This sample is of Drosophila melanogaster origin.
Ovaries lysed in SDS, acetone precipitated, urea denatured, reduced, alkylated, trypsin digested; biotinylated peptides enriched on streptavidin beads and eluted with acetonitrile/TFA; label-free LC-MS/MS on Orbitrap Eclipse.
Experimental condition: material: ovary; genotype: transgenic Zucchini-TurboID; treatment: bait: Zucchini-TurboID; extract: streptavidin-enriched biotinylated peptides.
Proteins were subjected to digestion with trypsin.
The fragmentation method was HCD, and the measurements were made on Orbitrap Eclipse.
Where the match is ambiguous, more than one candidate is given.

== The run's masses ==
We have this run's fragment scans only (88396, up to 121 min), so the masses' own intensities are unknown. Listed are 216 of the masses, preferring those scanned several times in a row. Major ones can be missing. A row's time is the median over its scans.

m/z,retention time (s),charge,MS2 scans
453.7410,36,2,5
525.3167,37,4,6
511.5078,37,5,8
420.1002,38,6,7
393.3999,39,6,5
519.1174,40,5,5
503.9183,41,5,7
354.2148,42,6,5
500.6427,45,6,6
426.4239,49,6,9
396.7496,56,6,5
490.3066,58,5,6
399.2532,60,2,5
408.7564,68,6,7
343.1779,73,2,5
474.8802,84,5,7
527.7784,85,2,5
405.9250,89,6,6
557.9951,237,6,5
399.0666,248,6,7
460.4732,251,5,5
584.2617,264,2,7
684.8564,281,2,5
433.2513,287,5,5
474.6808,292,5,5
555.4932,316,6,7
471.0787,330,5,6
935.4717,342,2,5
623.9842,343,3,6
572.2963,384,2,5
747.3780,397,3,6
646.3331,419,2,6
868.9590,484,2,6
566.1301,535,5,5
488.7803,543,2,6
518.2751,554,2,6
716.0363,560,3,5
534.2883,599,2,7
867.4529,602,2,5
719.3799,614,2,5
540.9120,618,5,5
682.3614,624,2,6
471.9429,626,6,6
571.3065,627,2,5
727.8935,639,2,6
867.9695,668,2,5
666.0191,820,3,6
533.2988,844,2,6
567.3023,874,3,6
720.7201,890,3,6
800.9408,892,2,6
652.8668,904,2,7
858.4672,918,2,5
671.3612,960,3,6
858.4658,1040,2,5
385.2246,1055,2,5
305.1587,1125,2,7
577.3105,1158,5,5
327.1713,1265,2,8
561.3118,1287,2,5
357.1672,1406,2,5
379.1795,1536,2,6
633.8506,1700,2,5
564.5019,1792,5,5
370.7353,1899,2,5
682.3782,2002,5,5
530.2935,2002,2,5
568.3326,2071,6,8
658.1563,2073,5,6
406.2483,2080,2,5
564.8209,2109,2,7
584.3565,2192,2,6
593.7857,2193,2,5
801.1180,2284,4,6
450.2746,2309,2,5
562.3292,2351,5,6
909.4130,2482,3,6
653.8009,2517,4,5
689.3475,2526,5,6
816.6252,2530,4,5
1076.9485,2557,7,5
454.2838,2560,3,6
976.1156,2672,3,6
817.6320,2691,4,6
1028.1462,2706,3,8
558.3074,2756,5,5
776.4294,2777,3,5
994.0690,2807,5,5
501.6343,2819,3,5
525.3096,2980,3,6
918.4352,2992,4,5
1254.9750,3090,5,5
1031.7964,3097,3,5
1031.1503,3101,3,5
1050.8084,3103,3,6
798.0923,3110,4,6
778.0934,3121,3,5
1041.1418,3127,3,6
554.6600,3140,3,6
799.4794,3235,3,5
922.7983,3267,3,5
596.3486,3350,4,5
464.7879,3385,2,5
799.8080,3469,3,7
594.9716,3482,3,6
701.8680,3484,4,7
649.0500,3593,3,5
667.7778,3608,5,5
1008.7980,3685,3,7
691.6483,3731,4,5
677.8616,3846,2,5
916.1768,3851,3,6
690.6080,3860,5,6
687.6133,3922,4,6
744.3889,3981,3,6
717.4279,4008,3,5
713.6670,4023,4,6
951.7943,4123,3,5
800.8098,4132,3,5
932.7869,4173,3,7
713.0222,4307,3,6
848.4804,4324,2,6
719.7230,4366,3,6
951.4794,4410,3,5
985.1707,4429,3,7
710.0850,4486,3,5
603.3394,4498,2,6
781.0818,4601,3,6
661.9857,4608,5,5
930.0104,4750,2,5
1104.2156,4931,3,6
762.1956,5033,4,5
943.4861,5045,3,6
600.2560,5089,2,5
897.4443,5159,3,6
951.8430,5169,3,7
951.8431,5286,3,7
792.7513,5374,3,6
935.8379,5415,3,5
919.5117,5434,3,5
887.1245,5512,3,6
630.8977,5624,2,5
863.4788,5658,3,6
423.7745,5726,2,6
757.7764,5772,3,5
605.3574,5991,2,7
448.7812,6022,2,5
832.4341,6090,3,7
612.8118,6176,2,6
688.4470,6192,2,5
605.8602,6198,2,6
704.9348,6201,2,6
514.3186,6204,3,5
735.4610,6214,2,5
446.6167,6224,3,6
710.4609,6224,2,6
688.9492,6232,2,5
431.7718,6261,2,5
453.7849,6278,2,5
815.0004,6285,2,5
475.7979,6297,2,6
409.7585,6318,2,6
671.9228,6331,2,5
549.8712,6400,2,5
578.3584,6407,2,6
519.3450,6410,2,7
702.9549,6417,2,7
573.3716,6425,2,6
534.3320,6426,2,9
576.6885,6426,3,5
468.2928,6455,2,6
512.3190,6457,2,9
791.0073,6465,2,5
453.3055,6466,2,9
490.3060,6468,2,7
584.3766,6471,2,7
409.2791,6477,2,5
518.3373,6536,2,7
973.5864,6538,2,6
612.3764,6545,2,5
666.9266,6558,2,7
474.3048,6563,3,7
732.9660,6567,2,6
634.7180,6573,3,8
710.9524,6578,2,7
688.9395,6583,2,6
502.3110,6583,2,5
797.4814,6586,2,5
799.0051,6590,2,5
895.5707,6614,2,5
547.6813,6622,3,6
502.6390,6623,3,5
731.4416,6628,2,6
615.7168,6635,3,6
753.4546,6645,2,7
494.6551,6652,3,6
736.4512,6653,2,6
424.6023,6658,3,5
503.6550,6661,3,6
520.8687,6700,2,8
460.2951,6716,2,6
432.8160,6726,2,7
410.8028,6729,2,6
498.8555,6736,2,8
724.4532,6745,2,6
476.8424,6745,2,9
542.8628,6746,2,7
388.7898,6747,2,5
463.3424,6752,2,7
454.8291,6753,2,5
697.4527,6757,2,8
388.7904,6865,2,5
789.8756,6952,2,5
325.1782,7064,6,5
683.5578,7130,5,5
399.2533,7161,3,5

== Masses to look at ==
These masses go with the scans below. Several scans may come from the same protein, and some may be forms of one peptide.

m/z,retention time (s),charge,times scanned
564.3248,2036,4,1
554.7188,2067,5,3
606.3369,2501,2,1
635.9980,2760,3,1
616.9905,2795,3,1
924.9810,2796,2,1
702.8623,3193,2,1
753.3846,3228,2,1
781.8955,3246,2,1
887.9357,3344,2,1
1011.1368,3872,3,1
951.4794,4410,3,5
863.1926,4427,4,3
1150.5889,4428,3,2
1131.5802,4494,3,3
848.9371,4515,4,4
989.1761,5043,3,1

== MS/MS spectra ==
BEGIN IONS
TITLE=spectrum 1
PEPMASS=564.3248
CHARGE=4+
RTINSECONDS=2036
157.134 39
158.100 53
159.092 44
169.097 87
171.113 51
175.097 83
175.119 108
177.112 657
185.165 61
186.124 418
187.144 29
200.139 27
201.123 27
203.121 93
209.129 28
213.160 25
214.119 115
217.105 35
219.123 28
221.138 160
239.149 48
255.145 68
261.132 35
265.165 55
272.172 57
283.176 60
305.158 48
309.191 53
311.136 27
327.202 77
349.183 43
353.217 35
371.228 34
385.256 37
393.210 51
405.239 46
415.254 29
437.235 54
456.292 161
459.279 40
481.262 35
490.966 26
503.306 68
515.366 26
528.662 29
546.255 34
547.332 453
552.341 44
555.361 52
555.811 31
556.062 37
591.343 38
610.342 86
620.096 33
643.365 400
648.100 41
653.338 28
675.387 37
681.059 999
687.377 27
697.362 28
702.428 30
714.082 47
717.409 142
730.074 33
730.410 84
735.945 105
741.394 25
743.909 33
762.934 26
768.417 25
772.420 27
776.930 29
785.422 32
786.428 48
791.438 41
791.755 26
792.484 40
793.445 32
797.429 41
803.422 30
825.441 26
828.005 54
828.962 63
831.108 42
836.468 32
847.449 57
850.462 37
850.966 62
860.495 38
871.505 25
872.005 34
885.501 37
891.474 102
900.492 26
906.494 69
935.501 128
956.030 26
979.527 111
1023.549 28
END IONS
Best hit: NVIVTRAQLQRDSAFVALPR
Estimated probability: 0.99
Ions assigned: y1+ 175.12; y2+ 272.17; y3+ 385.26; y4+ 456.29; y5+ 555.36; y6+ 702.43; y8+ 860.50; y14++ 786.43; y16+++ 610.34; y17+++ 643.37; y18+++ 681.06; y19+++ 714.08; b2+ 214.12; b3+ 327.20; b14++ 776.93; b15++ 850.46; y2-NH3+ 255.15; y16-NH3++ 906.49; y17-NH3++ 956.03; b3-H2O+ 309.19; b14-NH3++ 768.42; a2+ 186.12; int(VA) 171.11; int(VI-CO) 185.17; int(VT) 201.12; int(VI) 213.16; b15++ iso1 850.97

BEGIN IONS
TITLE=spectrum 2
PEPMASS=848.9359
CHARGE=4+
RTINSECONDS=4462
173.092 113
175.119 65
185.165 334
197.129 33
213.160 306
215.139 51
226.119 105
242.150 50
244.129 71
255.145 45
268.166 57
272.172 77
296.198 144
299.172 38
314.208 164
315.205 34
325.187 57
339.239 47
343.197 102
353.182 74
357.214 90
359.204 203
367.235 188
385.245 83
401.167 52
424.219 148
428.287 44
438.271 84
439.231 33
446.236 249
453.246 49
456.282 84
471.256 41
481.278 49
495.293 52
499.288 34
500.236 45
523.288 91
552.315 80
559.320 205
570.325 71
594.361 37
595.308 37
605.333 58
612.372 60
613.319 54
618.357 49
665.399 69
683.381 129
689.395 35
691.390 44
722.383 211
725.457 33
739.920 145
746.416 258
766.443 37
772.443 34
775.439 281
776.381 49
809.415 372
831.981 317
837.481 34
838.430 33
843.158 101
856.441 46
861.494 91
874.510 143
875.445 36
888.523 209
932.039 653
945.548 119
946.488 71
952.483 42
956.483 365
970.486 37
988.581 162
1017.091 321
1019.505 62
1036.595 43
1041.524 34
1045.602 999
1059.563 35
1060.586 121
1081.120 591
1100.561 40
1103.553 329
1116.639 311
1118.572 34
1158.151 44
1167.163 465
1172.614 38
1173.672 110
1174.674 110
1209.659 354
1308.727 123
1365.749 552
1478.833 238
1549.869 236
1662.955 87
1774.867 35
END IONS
Best hit: ATAPTSDVLYVALTSKPDGTSTLFFSYLSSPR
Estimated probability: 0.90
Ions assigned: y1+ 175.12; y2+ 272.17; y3+ 359.20; y4+ 446.24; y5+ 559.32; y6+ 722.38; y7+ 809.42; y8+ 956.48; y9+ 1103.55; y16+ 1774.87; b2+ 173.09; b3+ 244.13; b9+ 856.44; b10+ 1019.51; b11+ 1118.57; y2-NH3+ 255.15; y6-NH3++ 353.18; b3-H2O+ 226.12; b5-H2O+ 424.22; b9-H2O+ 838.43; b11-H2O+ 1100.56; int(PTSD) 401.17; int(PTSDV) 500.24; int(PTSDVL) 613.32
Likely co-fragmented peptide: VLTAAGGLSLLALGVYTAKGATGVVSR (3+, m/z 849.16): b2+ 213.16; b3+ 314.21; b4+ 385.25; b5+ 456.28; b7+ 570.33; y6+ 618.36; y7+ 689.40; y8+ 746.42; y9+ 874.51; y10+ 945.55; y12+ 1209.66; y13+ 1308.73; y14+ 1365.75; y15+ 1478.83; y16+ 1549.87; y17+ 1662.96

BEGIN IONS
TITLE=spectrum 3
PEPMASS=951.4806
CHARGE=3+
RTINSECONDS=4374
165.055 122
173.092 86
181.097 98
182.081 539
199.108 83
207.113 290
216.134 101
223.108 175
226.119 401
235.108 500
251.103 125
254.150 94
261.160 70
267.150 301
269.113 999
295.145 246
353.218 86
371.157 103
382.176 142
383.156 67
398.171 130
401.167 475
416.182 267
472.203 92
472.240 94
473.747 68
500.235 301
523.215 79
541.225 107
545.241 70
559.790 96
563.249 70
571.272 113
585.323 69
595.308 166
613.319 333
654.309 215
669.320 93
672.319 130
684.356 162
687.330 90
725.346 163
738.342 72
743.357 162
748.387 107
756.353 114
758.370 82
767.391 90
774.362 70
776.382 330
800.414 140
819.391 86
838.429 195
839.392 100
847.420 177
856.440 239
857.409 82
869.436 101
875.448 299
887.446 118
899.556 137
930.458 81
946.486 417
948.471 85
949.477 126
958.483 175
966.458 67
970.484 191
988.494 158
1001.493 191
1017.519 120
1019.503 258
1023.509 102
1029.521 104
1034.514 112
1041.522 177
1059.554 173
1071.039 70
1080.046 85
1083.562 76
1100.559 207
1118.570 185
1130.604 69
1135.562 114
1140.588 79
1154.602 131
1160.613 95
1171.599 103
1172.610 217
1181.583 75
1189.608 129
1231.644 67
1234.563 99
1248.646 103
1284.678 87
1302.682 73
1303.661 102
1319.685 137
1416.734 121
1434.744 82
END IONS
Compared with scan 2, the neutral mass is about 540.29 Da lighter. The peaks in common include that scan's b2+, b9+, b10+ and b11+. Shifted by that mass: that scan's y7+ to 269.11 (y2+ here), y8+ to 416.18 (y3+ here), y9+ to 563.25 (y4+ here), y16+ to 1234.56 (y11+ here).
Best hit: ATAPTSDVLYVALTSKPDGTSTLFFSY
Estimated probability: 0.99
Ions assigned: y1+ 182.08; y2+ 269.11; y3+ 416.18; y4+ 563.25; y11+ 1234.56; y13++ 725.35; b2+ 173.09; b8+ 743.36; b9+ 856.44; b10+ 1019.50; b11+ 1118.57; b12+ 1189.61; b13+ 1302.68; y2-H2O+ 251.10; y3-H2O+ 398.17; y4-H2O+ 545.24; b3-H2O+ 226.12; b9-H2O+ 838.43; b10-H2O+ 1001.49; b11-H2O+ 1100.56; b12-H2O+ 1171.60; b13-H2O+ 1284.68; b21-H2O++ 1029.52; b22-H2O++ 1080.05; a3+ 216.13; int(PDGT) 371.16; int(FFS) 382.18; int(PTSD) 401.17; int(PTSDV) 500.24; int(PTSDVL) 613.32

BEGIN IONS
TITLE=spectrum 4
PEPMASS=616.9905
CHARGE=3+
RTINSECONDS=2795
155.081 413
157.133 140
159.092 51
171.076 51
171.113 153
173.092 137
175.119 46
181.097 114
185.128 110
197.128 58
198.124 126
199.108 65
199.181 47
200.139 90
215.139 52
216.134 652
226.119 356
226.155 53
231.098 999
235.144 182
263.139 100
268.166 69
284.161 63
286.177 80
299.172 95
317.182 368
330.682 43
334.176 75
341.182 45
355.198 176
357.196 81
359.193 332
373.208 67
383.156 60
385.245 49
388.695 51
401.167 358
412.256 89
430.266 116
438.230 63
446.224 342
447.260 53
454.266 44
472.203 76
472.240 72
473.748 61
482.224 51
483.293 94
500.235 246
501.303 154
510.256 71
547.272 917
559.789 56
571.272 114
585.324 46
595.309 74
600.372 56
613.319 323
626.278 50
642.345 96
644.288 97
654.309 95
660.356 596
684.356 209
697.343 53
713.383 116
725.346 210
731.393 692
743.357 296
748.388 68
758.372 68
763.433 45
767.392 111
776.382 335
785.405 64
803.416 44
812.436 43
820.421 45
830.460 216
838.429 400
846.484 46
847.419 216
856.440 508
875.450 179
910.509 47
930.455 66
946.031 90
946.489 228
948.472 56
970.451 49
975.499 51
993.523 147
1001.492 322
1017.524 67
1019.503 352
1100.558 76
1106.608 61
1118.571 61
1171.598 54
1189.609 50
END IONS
Against scan 3, this peptide measures about 1003.47 Da lighter. The peaks in common include scan 3's b2+, b8+, b9+, b10+, b11+ and b12+. Shifted by that mass: scan 3's y11+ to 231.10 (y2+ here).
Best hit: ATAPTSDVLYVALTSKPD
Estimated probability: 0.99
Ions assigned: y2+ 231.10; y3+ 359.19; y4+ 446.22; y5+ 547.27; y6+ 660.36; y6++ 330.68; y7+ 731.39; y8+ 830.46; y9+ 993.52; y10+ 1106.61; y15++ 803.42; b2+ 173.09; b4+ 341.18; b7+ 644.29; b8+ 743.36; b9+ 856.44; b10+ 1019.50; b11+ 1118.57; b12+ 1189.61; y6-H2O+ 642.35; y7-H2O+ 713.38; y7-H2O++ 357.20; b2-H2O+ 155.08; b3-H2O+ 226.12; b7-H2O+ 626.28; b8-H2O+ 725.35; b9-H2O+ 838.43; b10-H2O+ 1001.49; b11-H2O+ 1100.56; b12-H2O+ 1171.60; a3+ 216.13; int(AL-CO) 157.13; int(VA) 171.11; int(PT-H2O) 181.10; int(AL) 185.13; int(LT-H2O) 197.13; int(PT) 199.11; int(LT) 215.14; int(KP) 226.16; int(YV-CO) 235.14; int(YV) 263.14; int(ALT-H2O) 268.17; int(ALT) 286.18; int(TSK-H2O) 299.17; int(TSK) 317.18; int(YVA) 334.18; int(ALTS) 373.21; int(VALT) 385.25; int(PTSD) 401.17; int(LTSK) 430.27; int(LYVA) 447.26; int(PTSDV) 500.24; int(PTSDVL) 613.32

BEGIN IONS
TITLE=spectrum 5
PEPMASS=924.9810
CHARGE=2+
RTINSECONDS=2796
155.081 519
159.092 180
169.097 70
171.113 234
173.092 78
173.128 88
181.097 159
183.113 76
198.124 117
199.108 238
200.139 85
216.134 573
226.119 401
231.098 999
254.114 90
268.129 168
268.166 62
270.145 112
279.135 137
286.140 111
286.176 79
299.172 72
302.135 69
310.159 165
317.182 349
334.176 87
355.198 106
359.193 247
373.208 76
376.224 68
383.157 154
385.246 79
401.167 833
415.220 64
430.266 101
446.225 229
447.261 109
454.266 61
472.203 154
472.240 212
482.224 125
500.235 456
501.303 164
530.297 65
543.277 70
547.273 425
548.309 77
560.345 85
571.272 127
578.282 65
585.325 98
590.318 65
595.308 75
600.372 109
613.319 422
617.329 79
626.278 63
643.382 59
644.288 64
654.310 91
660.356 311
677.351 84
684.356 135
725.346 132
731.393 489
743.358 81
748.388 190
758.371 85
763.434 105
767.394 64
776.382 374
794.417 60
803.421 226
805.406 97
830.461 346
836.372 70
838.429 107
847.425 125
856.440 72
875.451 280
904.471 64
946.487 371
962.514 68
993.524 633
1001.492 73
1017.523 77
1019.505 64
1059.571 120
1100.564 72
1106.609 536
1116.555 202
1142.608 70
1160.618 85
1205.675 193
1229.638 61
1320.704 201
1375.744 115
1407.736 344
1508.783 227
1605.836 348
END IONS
Same neutral mass as scan 4, at another charge and at about the same time. Recurring here: scan 4's y4+, y5+, y6+, y7+, y8+, y9+, y10+ and y15++.
Best hit: ATAPTSDVLYVALTSKPD
Estimated probability: 0.99
Ions assigned: y2+ 231.10; y3+ 359.19; y4+ 446.23; y5+ 547.27; y6+ 660.36; y7+ 731.39; y8+ 830.46; y9+ 993.52; y10+ 1106.61; y11+ 1205.68; y12+ 1320.70; y13+ 1407.74; y14+ 1508.78; y15+ 1605.84; y15++ 803.42; b2+ 173.09; b7+ 644.29; b8+ 743.36; b9+ 856.44; b10+ 1019.51; y15-H2O++ 794.42; b2-H2O+ 155.08; b3-H2O+ 226.12; b7-H2O+ 626.28; b8-H2O+ 725.35; b9-H2O+ 838.43; b10-H2O+ 1001.49; b11-H2O+ 1100.56; a3+ 216.13; int(AP) 169.10; int(VA) 171.11; int(PT-H2O) 181.10; int(PT) 199.11; int(PTS-H2O) 268.13; int(ALT-H2O) 268.17; int(TAP) 270.15; int(PTS) 286.14; int(ALT) 286.18; int(TSK-H2O) 299.17; int(SDV) 302.14; int(TSK) 317.18; int(YVA) 334.18; int(ALTS) 373.21; int(VLY) 376.22; int(VALT) 385.25; int(PTSD) 401.17; int(SDVL) 415.22; int(LTSK) 430.27; int(LYVA) 447.26; int(PTSDV) 500.24; int(PTSDVL) 613.32

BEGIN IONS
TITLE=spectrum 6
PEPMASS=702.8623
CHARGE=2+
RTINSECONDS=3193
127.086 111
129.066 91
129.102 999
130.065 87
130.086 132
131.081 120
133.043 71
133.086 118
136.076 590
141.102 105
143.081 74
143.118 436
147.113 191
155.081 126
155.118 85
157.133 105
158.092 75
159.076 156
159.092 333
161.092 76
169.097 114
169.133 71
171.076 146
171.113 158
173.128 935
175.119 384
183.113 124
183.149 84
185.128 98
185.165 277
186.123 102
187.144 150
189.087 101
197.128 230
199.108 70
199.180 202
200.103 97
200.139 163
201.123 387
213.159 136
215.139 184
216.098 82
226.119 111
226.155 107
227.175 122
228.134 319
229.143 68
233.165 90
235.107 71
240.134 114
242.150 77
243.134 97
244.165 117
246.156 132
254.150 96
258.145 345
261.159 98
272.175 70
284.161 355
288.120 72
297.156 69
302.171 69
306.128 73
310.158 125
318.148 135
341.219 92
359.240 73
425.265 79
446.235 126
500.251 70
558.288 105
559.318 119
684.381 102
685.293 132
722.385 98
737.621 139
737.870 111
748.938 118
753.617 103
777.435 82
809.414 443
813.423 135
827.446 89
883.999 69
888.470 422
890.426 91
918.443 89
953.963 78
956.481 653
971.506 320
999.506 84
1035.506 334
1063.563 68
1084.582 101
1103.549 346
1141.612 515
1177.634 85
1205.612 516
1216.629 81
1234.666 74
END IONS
Against scan 2, the neutral mass is about 1988.00 Da lighter. Recurring here: scan 2's y1+, y2+, y4+, y5+, y6+, y7+, y8+ and y9+.
Best hit: STLFFSYLSSPR
Estimated probability: 0.99
Ions assigned: y1+ 175.12; y2+ 272.18; y4+ 446.24; y5+ 559.32; y6+ 722.39; y7+ 809.41; y8+ 956.48; y9+ 1103.55; y10+ 1216.63; b2+ 189.09; b3+ 302.17; y1-NH3+ 158.09; b2-H2O+ 171.08; b3-H2O+ 284.16; a2+ 161.09; immonium Y 136.08

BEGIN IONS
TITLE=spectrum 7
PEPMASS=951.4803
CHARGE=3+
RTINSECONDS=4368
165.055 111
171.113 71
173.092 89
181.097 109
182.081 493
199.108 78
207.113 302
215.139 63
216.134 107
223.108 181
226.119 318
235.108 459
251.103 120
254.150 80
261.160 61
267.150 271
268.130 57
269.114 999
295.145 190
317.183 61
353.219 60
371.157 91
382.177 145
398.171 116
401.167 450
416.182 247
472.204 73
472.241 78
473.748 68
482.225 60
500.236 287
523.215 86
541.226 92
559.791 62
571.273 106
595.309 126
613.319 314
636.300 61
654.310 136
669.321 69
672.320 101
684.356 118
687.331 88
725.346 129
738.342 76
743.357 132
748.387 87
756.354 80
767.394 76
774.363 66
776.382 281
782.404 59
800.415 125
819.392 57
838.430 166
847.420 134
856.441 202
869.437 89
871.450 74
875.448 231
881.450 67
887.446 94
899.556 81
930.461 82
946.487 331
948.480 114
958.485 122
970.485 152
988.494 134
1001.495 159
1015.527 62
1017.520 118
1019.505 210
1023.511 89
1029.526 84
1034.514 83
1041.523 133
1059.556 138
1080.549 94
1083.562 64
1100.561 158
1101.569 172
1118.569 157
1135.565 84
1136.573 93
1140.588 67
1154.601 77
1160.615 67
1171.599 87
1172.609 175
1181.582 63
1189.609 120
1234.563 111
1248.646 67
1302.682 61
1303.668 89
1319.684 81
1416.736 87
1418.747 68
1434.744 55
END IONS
Same precursor as scan 3 and at about the same time. Recurring here: scan 3's b10+, b11+, b12+, y1+, y2+, y3+, y11+ and y13++.
Best hit: ATAPTSDVLYVALTSKPDGTSTLFFSY
Estimated probability: 0.90
Ions assigned: y1+ 182.08; y2+ 269.11; y3+ 416.18; y11+ 1234.56; y13++ 725.35; b2+ 173.09; b8+ 743.36; b9+ 856.44; b10+ 1019.51; b11+ 1118.57; b12+ 1189.61; y2-H2O+ 251.10; y3-H2O+ 398.17; b3-H2O+ 226.12; b9-H2O+ 838.43; b10-H2O+ 1001.50; b11-H2O+ 1100.56; b12-H2O+ 1171.60; b21-H2O++ 1029.53; a3+ 216.13; int(TSK) 317.18; int(PDGT) 371.16; int(FFS) 382.18; int(PTSD) 401.17; int(PTSDV) 500.24; int(PTSDVL) 613.32; b11-H2O+ iso1 1101.57

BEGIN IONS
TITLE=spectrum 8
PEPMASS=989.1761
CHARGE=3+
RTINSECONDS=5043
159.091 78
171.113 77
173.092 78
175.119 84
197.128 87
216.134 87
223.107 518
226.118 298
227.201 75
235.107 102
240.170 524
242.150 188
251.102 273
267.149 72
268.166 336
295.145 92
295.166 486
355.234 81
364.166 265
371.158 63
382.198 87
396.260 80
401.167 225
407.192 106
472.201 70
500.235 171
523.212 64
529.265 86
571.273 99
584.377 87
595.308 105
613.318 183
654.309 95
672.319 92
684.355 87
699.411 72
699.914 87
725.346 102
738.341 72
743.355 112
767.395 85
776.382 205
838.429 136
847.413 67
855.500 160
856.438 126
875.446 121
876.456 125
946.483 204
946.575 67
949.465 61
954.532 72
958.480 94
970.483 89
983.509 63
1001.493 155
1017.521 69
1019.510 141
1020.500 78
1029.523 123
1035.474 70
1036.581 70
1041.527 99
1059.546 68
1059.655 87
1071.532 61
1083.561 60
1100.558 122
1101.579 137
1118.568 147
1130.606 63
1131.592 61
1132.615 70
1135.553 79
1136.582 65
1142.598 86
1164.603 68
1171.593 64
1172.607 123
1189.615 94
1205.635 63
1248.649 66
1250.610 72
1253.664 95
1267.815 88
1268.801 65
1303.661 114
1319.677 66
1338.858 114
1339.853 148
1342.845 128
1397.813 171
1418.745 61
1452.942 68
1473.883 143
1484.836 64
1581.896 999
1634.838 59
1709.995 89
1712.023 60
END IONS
Compared with scan 3, the neutral mass is about 113.09 Da heavier. Recurring here: scan 3's b2+, b8+, b9+, b10+, b11+ and b12+. Shifted by that mass: that scan's y1+ to 295.17 (y2+ here), y2+ to 382.20 (y3+ here).
Best hit: ATAPTSDVLYVALTSKPDGTSTLFFSYL
Estimated probability: 0.90
Ions assigned: y2+ 295.17; y3+ 382.20; y10+ 1135.55; y11+ 1250.61; b2+ 173.09; b6+ 529.27; b8+ 743.36; b9+ 856.44; b10+ 1019.51; b11+ 1118.57; b12+ 1189.62; y23-H2O++ 1253.66; b3-H2O+ 226.12; b8-H2O+ 725.35; b9-H2O+ 838.43; b10-H2O+ 1001.49; b11-H2O+ 1100.56; b12-H2O+ 1171.59; b21-H2O++ 1029.52; b23-H2O++ 1136.58; a3+ 216.13; p-NH3+++ 983.51; int(PDGT) 371.16; int(PTSD) 401.17; int(PTSDV) 500.24; int(PTSDVL) 613.32

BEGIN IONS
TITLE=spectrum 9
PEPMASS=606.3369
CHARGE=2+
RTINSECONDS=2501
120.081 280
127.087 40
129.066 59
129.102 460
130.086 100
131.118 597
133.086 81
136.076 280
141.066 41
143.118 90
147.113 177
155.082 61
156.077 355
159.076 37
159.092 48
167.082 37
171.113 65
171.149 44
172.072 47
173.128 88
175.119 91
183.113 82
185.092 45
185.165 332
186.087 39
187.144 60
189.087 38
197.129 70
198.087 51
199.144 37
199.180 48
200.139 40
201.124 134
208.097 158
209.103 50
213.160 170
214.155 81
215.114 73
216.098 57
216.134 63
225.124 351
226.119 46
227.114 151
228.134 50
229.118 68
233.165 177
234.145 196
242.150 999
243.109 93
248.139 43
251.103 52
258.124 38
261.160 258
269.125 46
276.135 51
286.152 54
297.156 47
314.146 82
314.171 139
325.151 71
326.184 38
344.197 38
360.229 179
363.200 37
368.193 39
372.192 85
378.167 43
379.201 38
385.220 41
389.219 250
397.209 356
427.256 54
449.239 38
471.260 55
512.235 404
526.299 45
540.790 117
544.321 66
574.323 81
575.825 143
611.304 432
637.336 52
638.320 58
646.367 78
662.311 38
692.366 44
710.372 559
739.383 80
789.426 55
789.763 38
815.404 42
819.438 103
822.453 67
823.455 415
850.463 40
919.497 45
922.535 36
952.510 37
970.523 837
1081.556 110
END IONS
Best hit: LQFIVVDYSK
Estimated probability: 0.99
Ions assigned: y1+ 147.11; y2+ 234.15; y3+ 397.21; y4+ 512.24; y5+ 611.30; y6+ 710.37; y7+ 823.46; y8+ 970.52; b2+ 242.15; b3+ 389.22; y1-H2O+ 129.10; y1-NH3+ 130.09; y2-H2O+ 216.13; y3-H2O+ 379.20; y6-H2O+ 692.37; y8-H2O+ 952.51; y9-NH3+ 1081.56; y9-H2O++ 540.79; b2-NH3+ 225.12; b3-NH3+ 372.19; a2+ 214.16; int(VV-CO) 171.15; int(IV-CO) 185.17; int(VV) 199.14; int(IV) 213.16; int(FI-CO) 233.17; int(QF-CO) 248.14; int(YS) 251.10; int(FI) 261.16; int(QF) 276.14; int(VVD) 314.17; int(FIV) 360.23; int(VDY) 378.17; int(IVVD) 427.26; immonium F 120.08; immonium Y 136.08

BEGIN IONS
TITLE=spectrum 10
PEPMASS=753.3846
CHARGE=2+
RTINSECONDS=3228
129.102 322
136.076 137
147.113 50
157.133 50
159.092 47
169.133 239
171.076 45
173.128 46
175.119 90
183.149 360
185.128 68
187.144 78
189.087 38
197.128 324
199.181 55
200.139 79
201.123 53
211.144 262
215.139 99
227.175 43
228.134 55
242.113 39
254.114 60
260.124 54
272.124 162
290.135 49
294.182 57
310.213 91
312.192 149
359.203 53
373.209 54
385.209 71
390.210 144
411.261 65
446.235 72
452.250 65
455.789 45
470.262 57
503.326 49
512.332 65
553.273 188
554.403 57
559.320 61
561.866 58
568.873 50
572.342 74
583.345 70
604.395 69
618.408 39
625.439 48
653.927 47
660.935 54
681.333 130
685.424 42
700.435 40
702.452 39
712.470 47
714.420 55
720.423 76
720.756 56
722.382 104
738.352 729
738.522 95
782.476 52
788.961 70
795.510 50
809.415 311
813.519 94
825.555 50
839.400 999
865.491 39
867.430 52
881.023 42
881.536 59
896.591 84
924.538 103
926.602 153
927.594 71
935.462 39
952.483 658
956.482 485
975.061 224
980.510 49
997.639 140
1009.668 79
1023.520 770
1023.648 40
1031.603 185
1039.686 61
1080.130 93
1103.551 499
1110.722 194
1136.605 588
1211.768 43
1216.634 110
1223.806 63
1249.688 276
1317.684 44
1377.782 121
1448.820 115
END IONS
Against scan 6, this peptide measures about 101.04 Da heavier. Recurring here: that scan's y1+, y4+, y5+, y6+, y7+, y8+, y9+ and y10+. Moved by the same mass: that scan's b2+ to 290.14 (b3+ here).
Best hit: TSTLFFSYLSSPR
Estimated probability: 0.99
Ions assigned: y1+ 175.12; y3+ 359.20; y4+ 446.24; y5+ 559.32; y6+ 722.38; y7+ 809.42; y8+ 956.48; y9+ 1103.55; y10+ 1216.63; y11+ 1317.68; b2+ 189.09; b3+ 290.14; b2-H2O+ 171.08; b3-H2O+ 272.12; b4-H2O+ 385.21; immonium Y 136.08

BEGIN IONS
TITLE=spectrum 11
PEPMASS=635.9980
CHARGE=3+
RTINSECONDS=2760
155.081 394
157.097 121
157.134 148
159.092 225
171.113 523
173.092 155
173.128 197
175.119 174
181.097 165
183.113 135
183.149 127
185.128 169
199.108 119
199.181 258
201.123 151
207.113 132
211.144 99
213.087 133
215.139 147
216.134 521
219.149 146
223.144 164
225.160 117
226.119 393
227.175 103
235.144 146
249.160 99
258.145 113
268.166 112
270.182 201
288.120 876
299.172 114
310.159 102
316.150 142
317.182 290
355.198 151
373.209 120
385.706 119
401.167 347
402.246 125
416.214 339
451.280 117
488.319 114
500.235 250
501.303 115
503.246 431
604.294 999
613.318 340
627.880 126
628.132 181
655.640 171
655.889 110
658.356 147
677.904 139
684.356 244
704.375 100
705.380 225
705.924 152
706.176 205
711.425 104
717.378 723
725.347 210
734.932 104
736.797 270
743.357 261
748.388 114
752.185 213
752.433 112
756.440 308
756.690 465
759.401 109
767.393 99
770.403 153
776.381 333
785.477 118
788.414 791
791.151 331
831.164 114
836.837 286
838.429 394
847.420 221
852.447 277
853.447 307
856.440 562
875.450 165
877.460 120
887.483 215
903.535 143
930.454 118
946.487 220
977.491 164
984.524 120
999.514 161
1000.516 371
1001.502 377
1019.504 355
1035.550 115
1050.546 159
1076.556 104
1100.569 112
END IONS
Relative to scan 4, this peptide measures about 57.02 Da heavier. Recurring here: that scan's b2+, b8+, b9+ and b10+. Moved by the same mass: that scan's y2+ to 288.12 (y3+ here), y3+ to 416.21 (y4+ here), y4+ to 503.25 (y5+ here), y5+ to 604.29 (y6+ here), y6+ to 717.38 (y7+ here).
Best hit: ATAPTSDVLYVALTSKPDG
Estimated probability: 0.99
Ions assigned: y3+ 288.12; y4+ 416.21; y5+ 503.25; y6+ 604.29; y7+ 717.38; y8+ 788.41; y9+ 887.48; y10+ 1050.55; b2+ 173.09; b8+ 743.36; b9+ 856.44; b10+ 1019.50; y8-H2O+ 770.40; y8-H2O++ 385.71; b2-H2O+ 155.08; b3-H2O+ 226.12; b8-H2O+ 725.35; b9-H2O+ 838.43; b10-H2O+ 1001.50; b11-H2O+ 1100.57; a3+ 216.13; int(TSK-H2O) 299.17; int(TSK) 317.18; int(ALTS) 373.21; int(PTSD) 401.17; int(PTSDV) 500.24; int(PTSDVL) 613.32

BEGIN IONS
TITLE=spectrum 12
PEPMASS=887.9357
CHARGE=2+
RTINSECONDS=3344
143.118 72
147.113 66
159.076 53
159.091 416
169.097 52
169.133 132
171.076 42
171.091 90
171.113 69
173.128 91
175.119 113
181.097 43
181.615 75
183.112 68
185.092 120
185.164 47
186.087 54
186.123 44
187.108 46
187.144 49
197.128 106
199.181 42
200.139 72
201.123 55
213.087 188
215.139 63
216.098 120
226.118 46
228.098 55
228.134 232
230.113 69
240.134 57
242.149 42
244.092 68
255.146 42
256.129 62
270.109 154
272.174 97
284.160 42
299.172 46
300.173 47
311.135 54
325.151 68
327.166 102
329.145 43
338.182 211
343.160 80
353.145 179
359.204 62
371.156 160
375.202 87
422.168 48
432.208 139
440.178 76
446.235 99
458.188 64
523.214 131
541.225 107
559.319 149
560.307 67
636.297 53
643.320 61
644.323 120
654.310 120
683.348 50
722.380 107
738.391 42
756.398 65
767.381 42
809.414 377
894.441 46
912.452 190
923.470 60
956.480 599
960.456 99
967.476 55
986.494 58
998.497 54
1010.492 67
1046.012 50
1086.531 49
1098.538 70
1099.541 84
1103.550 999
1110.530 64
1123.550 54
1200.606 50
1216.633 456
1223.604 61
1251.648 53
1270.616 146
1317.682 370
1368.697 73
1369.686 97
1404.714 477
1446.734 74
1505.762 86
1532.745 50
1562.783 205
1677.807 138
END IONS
Compared with scan 10, the neutral mass is about 269.10 Da heavier. The peaks in common include scan 10's y4+, y5+, y6+, y7+, y8+, y9+, y10+ and y11+. Shifted by that mass: that scan's b2+ to 458.19 (b5+ here).
Best hit: PDGTSTLFFSYLSSPR
Estimated probability: 0.99
Ions assigned: y1+ 175.12; y2+ 272.17; y3+ 359.20; y4+ 446.24; y5+ 559.32; y6+ 722.38; y7+ 809.41; y8+ 956.48; y9+ 1103.55; y10+ 1216.63; y11+ 1317.68; y12+ 1404.71; y13+ 1505.76; y14+ 1562.78; y15+ 1677.81; b2+ 213.09; b3+ 270.11; b4+ 371.16; b5+ 458.19; y2-NH3+ 255.15; y9-NH3+ 1086.53; b4-H2O+ 353.15; b5-H2O+ 440.18; b6-H2O+ 541.23; b7-H2O+ 654.31; a2+ 185.09; a4+ 343.16; int(GT) 159.08; int(LS-CO) 173.13; int(LS-H2O) 183.11; int(TL-CO) 187.14; int(TL-H2O) 197.13; int(LS) 201.12; int(TL) 215.14

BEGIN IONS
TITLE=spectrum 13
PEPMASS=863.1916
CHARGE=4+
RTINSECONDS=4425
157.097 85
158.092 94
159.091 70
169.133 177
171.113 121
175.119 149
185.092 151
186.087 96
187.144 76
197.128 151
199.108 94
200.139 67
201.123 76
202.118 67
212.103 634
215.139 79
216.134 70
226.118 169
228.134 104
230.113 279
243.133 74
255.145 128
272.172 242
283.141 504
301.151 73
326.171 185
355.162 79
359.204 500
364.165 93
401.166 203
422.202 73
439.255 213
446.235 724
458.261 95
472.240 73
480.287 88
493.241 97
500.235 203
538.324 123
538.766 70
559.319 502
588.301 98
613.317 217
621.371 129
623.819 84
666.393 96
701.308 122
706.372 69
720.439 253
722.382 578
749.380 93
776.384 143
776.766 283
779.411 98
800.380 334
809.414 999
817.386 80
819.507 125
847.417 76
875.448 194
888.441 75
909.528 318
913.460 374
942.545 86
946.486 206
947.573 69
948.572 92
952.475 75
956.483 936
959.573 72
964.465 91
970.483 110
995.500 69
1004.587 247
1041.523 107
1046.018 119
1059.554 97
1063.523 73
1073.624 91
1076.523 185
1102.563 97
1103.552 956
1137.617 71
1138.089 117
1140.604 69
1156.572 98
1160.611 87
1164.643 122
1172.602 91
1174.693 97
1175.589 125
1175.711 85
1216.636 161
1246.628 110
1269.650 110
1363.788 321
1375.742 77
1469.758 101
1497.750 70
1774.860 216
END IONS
Relative to scan 2, this peptide measures about 57.02 Da heavier. Shared peaks include that scan's y3+, y4+, y5+, y6+, y7+, y8+, y9+ and y16+. Shifted by that mass: scan 2's b2+ to 230.11, b3+ to 301.15, b9+ to 913.46, b10+ to 1076.52, b11+ to 1175.59.
Best hit: (cam)-ATAPTSDVLYVALTSKPDGTSTLFFSYLSSPR
Estimated probability: 0.65
Ions assigned: y1+ 175.12; y2+ 272.17; y3+ 359.20; y4+ 446.24; y5+ 559.32; y6+ 722.38; y7+ 809.41; y8+ 956.48; y9+ 1103.55; y10+ 1216.64; y16+ 1774.86; y18++ 995.50; y19++ 1046.02; y20++ 1102.56; y21++ 1138.09; b2+ 230.11; b3+ 301.15; b7+ 701.31; b8+ 800.38; b9+ 913.46; b10+ 1076.52; b11+ 1175.59; b12+ 1246.63; y1-NH3+ 158.09; y2-NH3+ 255.15; b2-H2O+ 212.10; b3-H2O+ 283.14; a2+ 202.12; int(SP-CO) 157.10; int(VA) 171.11; int(SP) 185.09; int(LT-CO) 187.14; int(LT-H2O) 197.13; int(PT) 199.11; int(LS) 201.12; int(LT) 215.14; int(SK) 216.13; int(PTSD) 401.17; int(PTSDV) 500.24; int(PTSDVL) 613.32

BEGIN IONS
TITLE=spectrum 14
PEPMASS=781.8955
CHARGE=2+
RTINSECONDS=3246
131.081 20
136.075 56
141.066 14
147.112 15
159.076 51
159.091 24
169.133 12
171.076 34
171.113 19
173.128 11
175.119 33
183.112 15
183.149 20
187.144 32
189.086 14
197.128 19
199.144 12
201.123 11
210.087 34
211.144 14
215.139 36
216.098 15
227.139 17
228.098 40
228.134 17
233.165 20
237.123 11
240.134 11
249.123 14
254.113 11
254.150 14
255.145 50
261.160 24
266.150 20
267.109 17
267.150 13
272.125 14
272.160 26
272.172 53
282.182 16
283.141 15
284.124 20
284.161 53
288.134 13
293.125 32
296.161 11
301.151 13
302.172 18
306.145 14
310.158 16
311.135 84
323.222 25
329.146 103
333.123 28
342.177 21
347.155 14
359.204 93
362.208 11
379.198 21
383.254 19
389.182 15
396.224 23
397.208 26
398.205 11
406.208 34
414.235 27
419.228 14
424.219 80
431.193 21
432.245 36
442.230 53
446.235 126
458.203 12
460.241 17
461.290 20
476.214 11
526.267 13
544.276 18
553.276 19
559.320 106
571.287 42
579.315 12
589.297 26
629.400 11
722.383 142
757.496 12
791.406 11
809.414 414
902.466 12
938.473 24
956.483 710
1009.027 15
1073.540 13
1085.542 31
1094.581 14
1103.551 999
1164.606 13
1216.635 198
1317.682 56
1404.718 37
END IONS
Relative to scan 10, the neutral mass is about 57.02 Da heavier. Shared peaks include that scan's y4+, y5+, y6+, y7+, y8+, y9+, y10+ and y11+. Moved by the same mass: that scan's b3+ to 347.16 (b4+ here).
Best hit: GTSTLFFSYLSSPR
Estimated probability: 0.99
Ions assigned: y1+ 175.12; y2+ 272.17; y3+ 359.20; y4+ 446.24; y5+ 559.32; y6+ 722.38; y7+ 809.41; y8+ 956.48; y9+ 1103.55; y10+ 1216.64; y11+ 1317.68; y12+ 1404.72; b2+ 159.08; b4+ 347.16; b5+ 460.24; y2-NH3+ 255.15; y3-NH3+ 342.18; y7-H2O+ 791.41; y8-H2O+ 938.47; y9-H2O+ 1085.54; b2-H2O+ 141.07; b3-H2O+ 228.10; b4-H2O+ 329.15; b5-H2O+ 442.23; b6-H2O+ 589.30; a2+ 131.08; a5+ 432.25; int(TS-H2O) 171.08; int(LS-CO) 173.13; int(LS-H2O) 183.11; int(TL-CO) 187.14; int(TS) 189.09; int(TL-H2O) 197.13; int(LS) 201.12; int(TL) 215.14; int(LF-CO) 233.17; int(SSP-H2O) 254.11; int(LF) 261.16; int(SSP) 272.13; int(STL-H2O) 284.16; int(STL) 302.17; int(TLF) 362.21; immonium Y 136.08

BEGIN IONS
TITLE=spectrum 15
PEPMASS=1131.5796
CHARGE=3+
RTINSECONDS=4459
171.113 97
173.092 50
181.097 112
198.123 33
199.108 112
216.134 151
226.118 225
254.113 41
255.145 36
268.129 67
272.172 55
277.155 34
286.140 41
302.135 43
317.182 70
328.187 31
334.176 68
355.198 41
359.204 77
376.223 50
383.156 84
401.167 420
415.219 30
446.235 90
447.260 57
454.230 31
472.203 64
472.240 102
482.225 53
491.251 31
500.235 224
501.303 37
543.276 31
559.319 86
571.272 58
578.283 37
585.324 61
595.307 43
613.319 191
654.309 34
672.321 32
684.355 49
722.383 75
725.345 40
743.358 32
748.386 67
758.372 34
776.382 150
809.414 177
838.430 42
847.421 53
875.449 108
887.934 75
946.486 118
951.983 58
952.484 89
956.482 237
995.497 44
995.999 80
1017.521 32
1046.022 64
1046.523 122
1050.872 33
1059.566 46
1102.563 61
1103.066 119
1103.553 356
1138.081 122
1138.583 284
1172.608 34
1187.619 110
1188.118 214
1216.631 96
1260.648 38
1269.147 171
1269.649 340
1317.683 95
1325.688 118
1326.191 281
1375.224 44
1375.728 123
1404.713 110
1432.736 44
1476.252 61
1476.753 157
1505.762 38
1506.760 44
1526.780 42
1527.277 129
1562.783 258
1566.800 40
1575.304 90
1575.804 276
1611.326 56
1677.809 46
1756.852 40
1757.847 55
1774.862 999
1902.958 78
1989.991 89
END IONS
The same neutral mass as scan 2, at another charge and at about the same time. The peaks in common include that scan's y3+, y4+, y5+, y6+, y7+, y8+, y9+ and y16+.
Best hit: ATAPTSDVLYVALTSKPDGTSTLFFSYLSSPR
Estimated probability: 0.99
Ions assigned: y2+ 272.17; y3+ 359.20; y4+ 446.24; y5+ 559.32; y6+ 722.38; y7+ 809.41; y8+ 956.48; y9+ 1103.55; y10+ 1216.63; y11+ 1317.68; y12+ 1404.71; y13+ 1505.76; y14+ 1562.78; y15+ 1677.81; y16+ 1774.86; y16++ 887.93; y17+ 1902.96; y17++ 951.98; y18+ 1989.99; y18++ 995.50; y19++ 1046.02; y20++ 1102.56; y21++ 1138.08; y22++ 1187.62; y23++ 1269.15; y24++ 1325.69; y25++ 1375.22; y26++ 1432.74; y27++ 1476.25; y28++ 1526.78; y29++ 1575.30; b2+ 173.09; b8+ 743.36; y2-NH3+ 255.15; y9-H2O++ 543.28; y16-H2O+ 1756.85; y16-NH3+ 1757.85; y29-NH3++ 1566.80; b3-H2O+ 226.12; b8-H2O+ 725.35; b9-H2O+ 838.43; a3+ 216.13; int(VA) 171.11; int(PT-H2O) 181.10; int(PT) 199.11; int(PTS-H2O) 268.13; int(LY) 277.16; int(PTS) 286.14; int(SDV) 302.14; int(TSK) 317.18; int(DVL) 328.19; int(YVA) 334.18; int(VLY) 376.22; int(PTSD) 401.17; int(SDVL) 415.22; int(LYVA) 447.26; int(DVLY) 491.25; int(PTSDV) 500.24; int(PTSDVL) 613.32; y17++ iso1 952.48; y18++ iso1 996.00; y19++ iso1 1046.52; y20++ iso1 1103.07; y21++ iso1 1138.58; y22++ iso1 1188.12; y23++ iso1 1269.65; y24++ iso1 1326.19; y25++ iso1 1375.73; y27++ iso1 1476.75; y13+ iso1 1506.76; y28++ iso1 1527.28; y29++ iso1 1575.80

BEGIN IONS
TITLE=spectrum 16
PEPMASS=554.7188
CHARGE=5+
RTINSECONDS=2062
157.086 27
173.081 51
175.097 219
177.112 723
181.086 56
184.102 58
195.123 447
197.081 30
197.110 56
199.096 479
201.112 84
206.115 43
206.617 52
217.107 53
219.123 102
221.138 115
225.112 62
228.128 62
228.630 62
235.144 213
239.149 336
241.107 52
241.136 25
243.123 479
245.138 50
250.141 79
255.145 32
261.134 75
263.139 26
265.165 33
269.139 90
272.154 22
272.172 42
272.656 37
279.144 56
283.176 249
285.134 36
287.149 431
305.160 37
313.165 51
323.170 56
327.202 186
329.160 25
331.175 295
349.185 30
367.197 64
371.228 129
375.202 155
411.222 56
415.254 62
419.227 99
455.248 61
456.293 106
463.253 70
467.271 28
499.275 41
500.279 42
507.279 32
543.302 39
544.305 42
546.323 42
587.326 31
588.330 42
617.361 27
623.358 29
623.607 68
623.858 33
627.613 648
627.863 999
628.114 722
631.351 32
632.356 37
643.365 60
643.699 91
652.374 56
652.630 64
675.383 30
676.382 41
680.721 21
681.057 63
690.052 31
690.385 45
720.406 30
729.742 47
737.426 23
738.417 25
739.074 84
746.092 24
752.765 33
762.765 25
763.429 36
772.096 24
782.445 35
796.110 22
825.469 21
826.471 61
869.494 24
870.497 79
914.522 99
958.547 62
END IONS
Relative to scan 1, this peptide measures about 515.29 Da heavier. Recurring here: that scan's y2+, y4+, y17+++ and y18+++.
Best hit: YVPRNVIVTRAQLQRDSAFVALPR
Estimated probability: 0.90
Ions assigned: y2+ 272.17; y4+ 456.29; y17+++ 643.37; y18+++ 681.06; b2+ 263.14; b18+++ 690.05; b19+++ 739.07; b20+++ 772.10; y2-NH3+ 255.15; a2+ 235.14; y17+++ iso1 643.70; b18+++ iso1 690.39

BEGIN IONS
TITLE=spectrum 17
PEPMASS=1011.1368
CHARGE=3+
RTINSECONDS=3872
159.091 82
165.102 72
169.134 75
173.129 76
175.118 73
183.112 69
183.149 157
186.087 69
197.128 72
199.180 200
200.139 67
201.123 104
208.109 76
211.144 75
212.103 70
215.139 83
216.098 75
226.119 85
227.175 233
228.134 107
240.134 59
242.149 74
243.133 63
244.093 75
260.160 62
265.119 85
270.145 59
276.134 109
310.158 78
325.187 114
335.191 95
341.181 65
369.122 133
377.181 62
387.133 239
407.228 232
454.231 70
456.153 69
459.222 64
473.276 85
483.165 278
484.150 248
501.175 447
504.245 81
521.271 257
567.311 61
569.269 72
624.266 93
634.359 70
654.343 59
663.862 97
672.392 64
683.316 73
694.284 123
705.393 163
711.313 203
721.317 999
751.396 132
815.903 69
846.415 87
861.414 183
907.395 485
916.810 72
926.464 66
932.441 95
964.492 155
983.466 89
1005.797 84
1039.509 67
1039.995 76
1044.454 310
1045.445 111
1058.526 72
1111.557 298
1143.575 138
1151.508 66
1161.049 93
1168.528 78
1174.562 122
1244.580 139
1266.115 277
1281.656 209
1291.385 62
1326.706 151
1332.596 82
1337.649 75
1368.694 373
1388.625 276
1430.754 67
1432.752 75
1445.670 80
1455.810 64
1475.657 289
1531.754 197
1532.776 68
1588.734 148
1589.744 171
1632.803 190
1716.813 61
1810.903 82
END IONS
Best hit: C(pyrocam)DKNPLNELTFQLSGSSLHWPC(cam)ESTK
Estimated probability: 0.70
Ions assigned: y3+ 335.19; y5+ 624.27; y6+ 721.32; y7+ 907.40; y8+ 1044.45; y10+ 1244.58; y12+ 1388.63; y13+ 1475.66; y14+ 1588.73; y15+ 1716.81; y16++ 932.44; y18++ 1039.51; y20++ 1161.05; y22++ 1266.12; b3+ 387.13; b4+ 501.18; b6+ 711.31; b10+ 1168.53; b3-H2O+ 369.12; b4-H2O+ 483.17; b4-NH3+ 484.15; b6-NH3+ 694.28; b10-NH3+ 1151.51; a6+ 683.32; int(LS-CO) 173.13; int(LS-H2O) 183.11; int(PL-CO) 183.15; int(LT-H2O) 197.13; int(LN-CO) 200.14; int(LS) 201.12; int(PL) 211.14; int(NP) 212.10; int(LT) 215.14; int(NE-CO) 216.10; int(LN) 228.13; int(QL) 242.15; int(EL) 243.13; int(NE) 244.09; int(FQ) 276.13; int(NPL) 325.19; int(TFQ) 377.18; int(PLNE) 454.23; int(PLNEL) 567.31; y14+ iso1 1589.74

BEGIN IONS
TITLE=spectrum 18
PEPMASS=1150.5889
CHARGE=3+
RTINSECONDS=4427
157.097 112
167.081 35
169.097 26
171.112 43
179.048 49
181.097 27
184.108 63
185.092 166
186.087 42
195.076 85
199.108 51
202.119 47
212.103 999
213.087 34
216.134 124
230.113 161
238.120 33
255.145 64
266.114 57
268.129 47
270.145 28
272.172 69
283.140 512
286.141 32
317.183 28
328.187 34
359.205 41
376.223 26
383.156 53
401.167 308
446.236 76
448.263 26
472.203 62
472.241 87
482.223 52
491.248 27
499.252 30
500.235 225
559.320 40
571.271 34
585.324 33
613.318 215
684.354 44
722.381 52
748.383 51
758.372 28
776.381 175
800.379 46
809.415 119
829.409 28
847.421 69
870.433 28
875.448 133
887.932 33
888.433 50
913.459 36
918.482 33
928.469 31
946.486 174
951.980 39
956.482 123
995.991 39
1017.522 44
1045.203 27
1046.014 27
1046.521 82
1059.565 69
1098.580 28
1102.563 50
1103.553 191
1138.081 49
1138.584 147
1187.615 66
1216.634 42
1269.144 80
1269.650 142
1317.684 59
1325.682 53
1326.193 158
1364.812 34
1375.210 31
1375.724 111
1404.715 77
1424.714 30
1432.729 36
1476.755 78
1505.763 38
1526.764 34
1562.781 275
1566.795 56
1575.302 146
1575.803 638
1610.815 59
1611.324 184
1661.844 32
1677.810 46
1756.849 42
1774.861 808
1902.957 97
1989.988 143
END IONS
Compared with scan 15, this peptide measures about 57.03 Da heavier. The peaks in common include scan 15's y21++, y22++, y23++, y24++, y25++, y26++, y28++ and y29++. Shifted by that mass: that scan's b2+ to 230.11, b8+ to 800.38.
Best hit: (cam)-ATAPTSDVLYVALTSKPDGTSTLFFSYLSSPR
Estimated probability: 0.70
Ions assigned: y2+ 272.17; y3+ 359.21; y4+ 446.24; y5+ 559.32; y6+ 722.38; y7+ 809.42; y8+ 956.48; y9+ 1103.55; y10+ 1216.63; y11+ 1317.68; y12+ 1404.72; y13+ 1505.76; y14+ 1562.78; y15+ 1677.81; y16+ 1774.86; y16++ 887.93; y17+ 1902.96; y17++ 951.98; y18+ 1989.99; y19++ 1046.01; y20++ 1102.56; y21++ 1138.08; y22++ 1187.62; y23++ 1269.14; y24++ 1325.68; y25++ 1375.21; y26++ 1432.73; y28++ 1526.76; y29++ 1575.30; y30++ 1610.82; b2+ 230.11; b5+ 499.25; b8+ 800.38; b9+ 913.46; y2-NH3+ 255.15; y16-H2O+ 1756.85; y29-NH3++ 1566.80; b2-H2O+ 212.10; b3-H2O+ 283.14; a2+ 202.12; int(SP-CO) 157.10; int(SP-H2O) 167.08; int(AP) 169.10; int(VA) 171.11; int(PT-H2O) 181.10; int(SP) 185.09; int(PT) 199.11; int(PD) 213.09; int(SK) 216.13; int(PTS-H2O) 268.13; int(TAP) 270.15; int(PTS) 286.14; int(TSK) 317.18; int(DVL) 328.19; int(VLY) 376.22; int(PTSD) 401.17; int(DVLY) 491.25; int(PTSDV) 500.24; int(PTSDVL) 613.32; y16++ iso1 888.43; y23++ iso1 1269.65; y24++ iso1 1326.19; y30++ iso1 1611.32

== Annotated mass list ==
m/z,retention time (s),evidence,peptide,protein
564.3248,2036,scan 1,NVIVTRAQLQRDSAFVALPR,yellow-g-RA
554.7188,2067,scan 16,YVPRNVIVTRAQLQRDSAFVALPR,yellow-g-RA
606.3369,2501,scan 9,LQFIVVDYSK,yellow-g-RA
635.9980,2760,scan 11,ATAPTSDVLYVALTSKPDG,yellow-g-RA
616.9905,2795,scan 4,ATAPTSDVLYVALTSKPD,yellow-g-RA
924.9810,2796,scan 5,ATAPTSDVLYVALTSKPD,yellow-g-RA
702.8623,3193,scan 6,STLFFSYLSSPR,yellow-g-RA
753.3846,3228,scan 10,TSTLFFSYLSSPR,yellow-g-RA
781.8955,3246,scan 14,GTSTLFFSYLSSPR,yellow-g-RA
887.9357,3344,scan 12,PDGTSTLFFSYLSSPR,yellow-g-RA
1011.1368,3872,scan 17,C(pyrocam)DKNPLNELTFQLSGSSLHWPC(cam)ESTK (uncertain),"yellow-g-RA, if the peptide is right"
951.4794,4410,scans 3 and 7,ATAPTSDVLYVALTSKPDGTSTLFFSY,yellow-g-RA
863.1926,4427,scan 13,(cam)-ATAPTSDVLYVALTSKPDGTSTLFFSYLSSPR (uncertain),"yellow-g-RA, if the peptide is right"
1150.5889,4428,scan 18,(cam)-ATAPTSDVLYVALTSKPDGTSTLFFSYLSSPR (uncertain),"yellow-g-RA, if the peptide is right"
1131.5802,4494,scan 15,ATAPTSDVLYVALTSKPDGTSTLFFSYLSSPR,yellow-g-RA
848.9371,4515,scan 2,ATAPTSDVLYVALTSKPDGTSTLFFSYLSSPR,yellow-g-RA
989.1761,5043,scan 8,ATAPTSDVLYVALTSKPDGTSTLFFSYL,yellow-g-RA

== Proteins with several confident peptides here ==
- Scans 1, 2, 3, 4, 5, 6, 7, 8, 9, 10, 11, 12, 14, 15 and 16: 12 peptides of MIP01420p (yellow-g-RA, D0IQ95). These scans cover residues 73-96, 198-207 and 241-272 of its 393 residues. Scans 13, 17 and 18 may belong here too.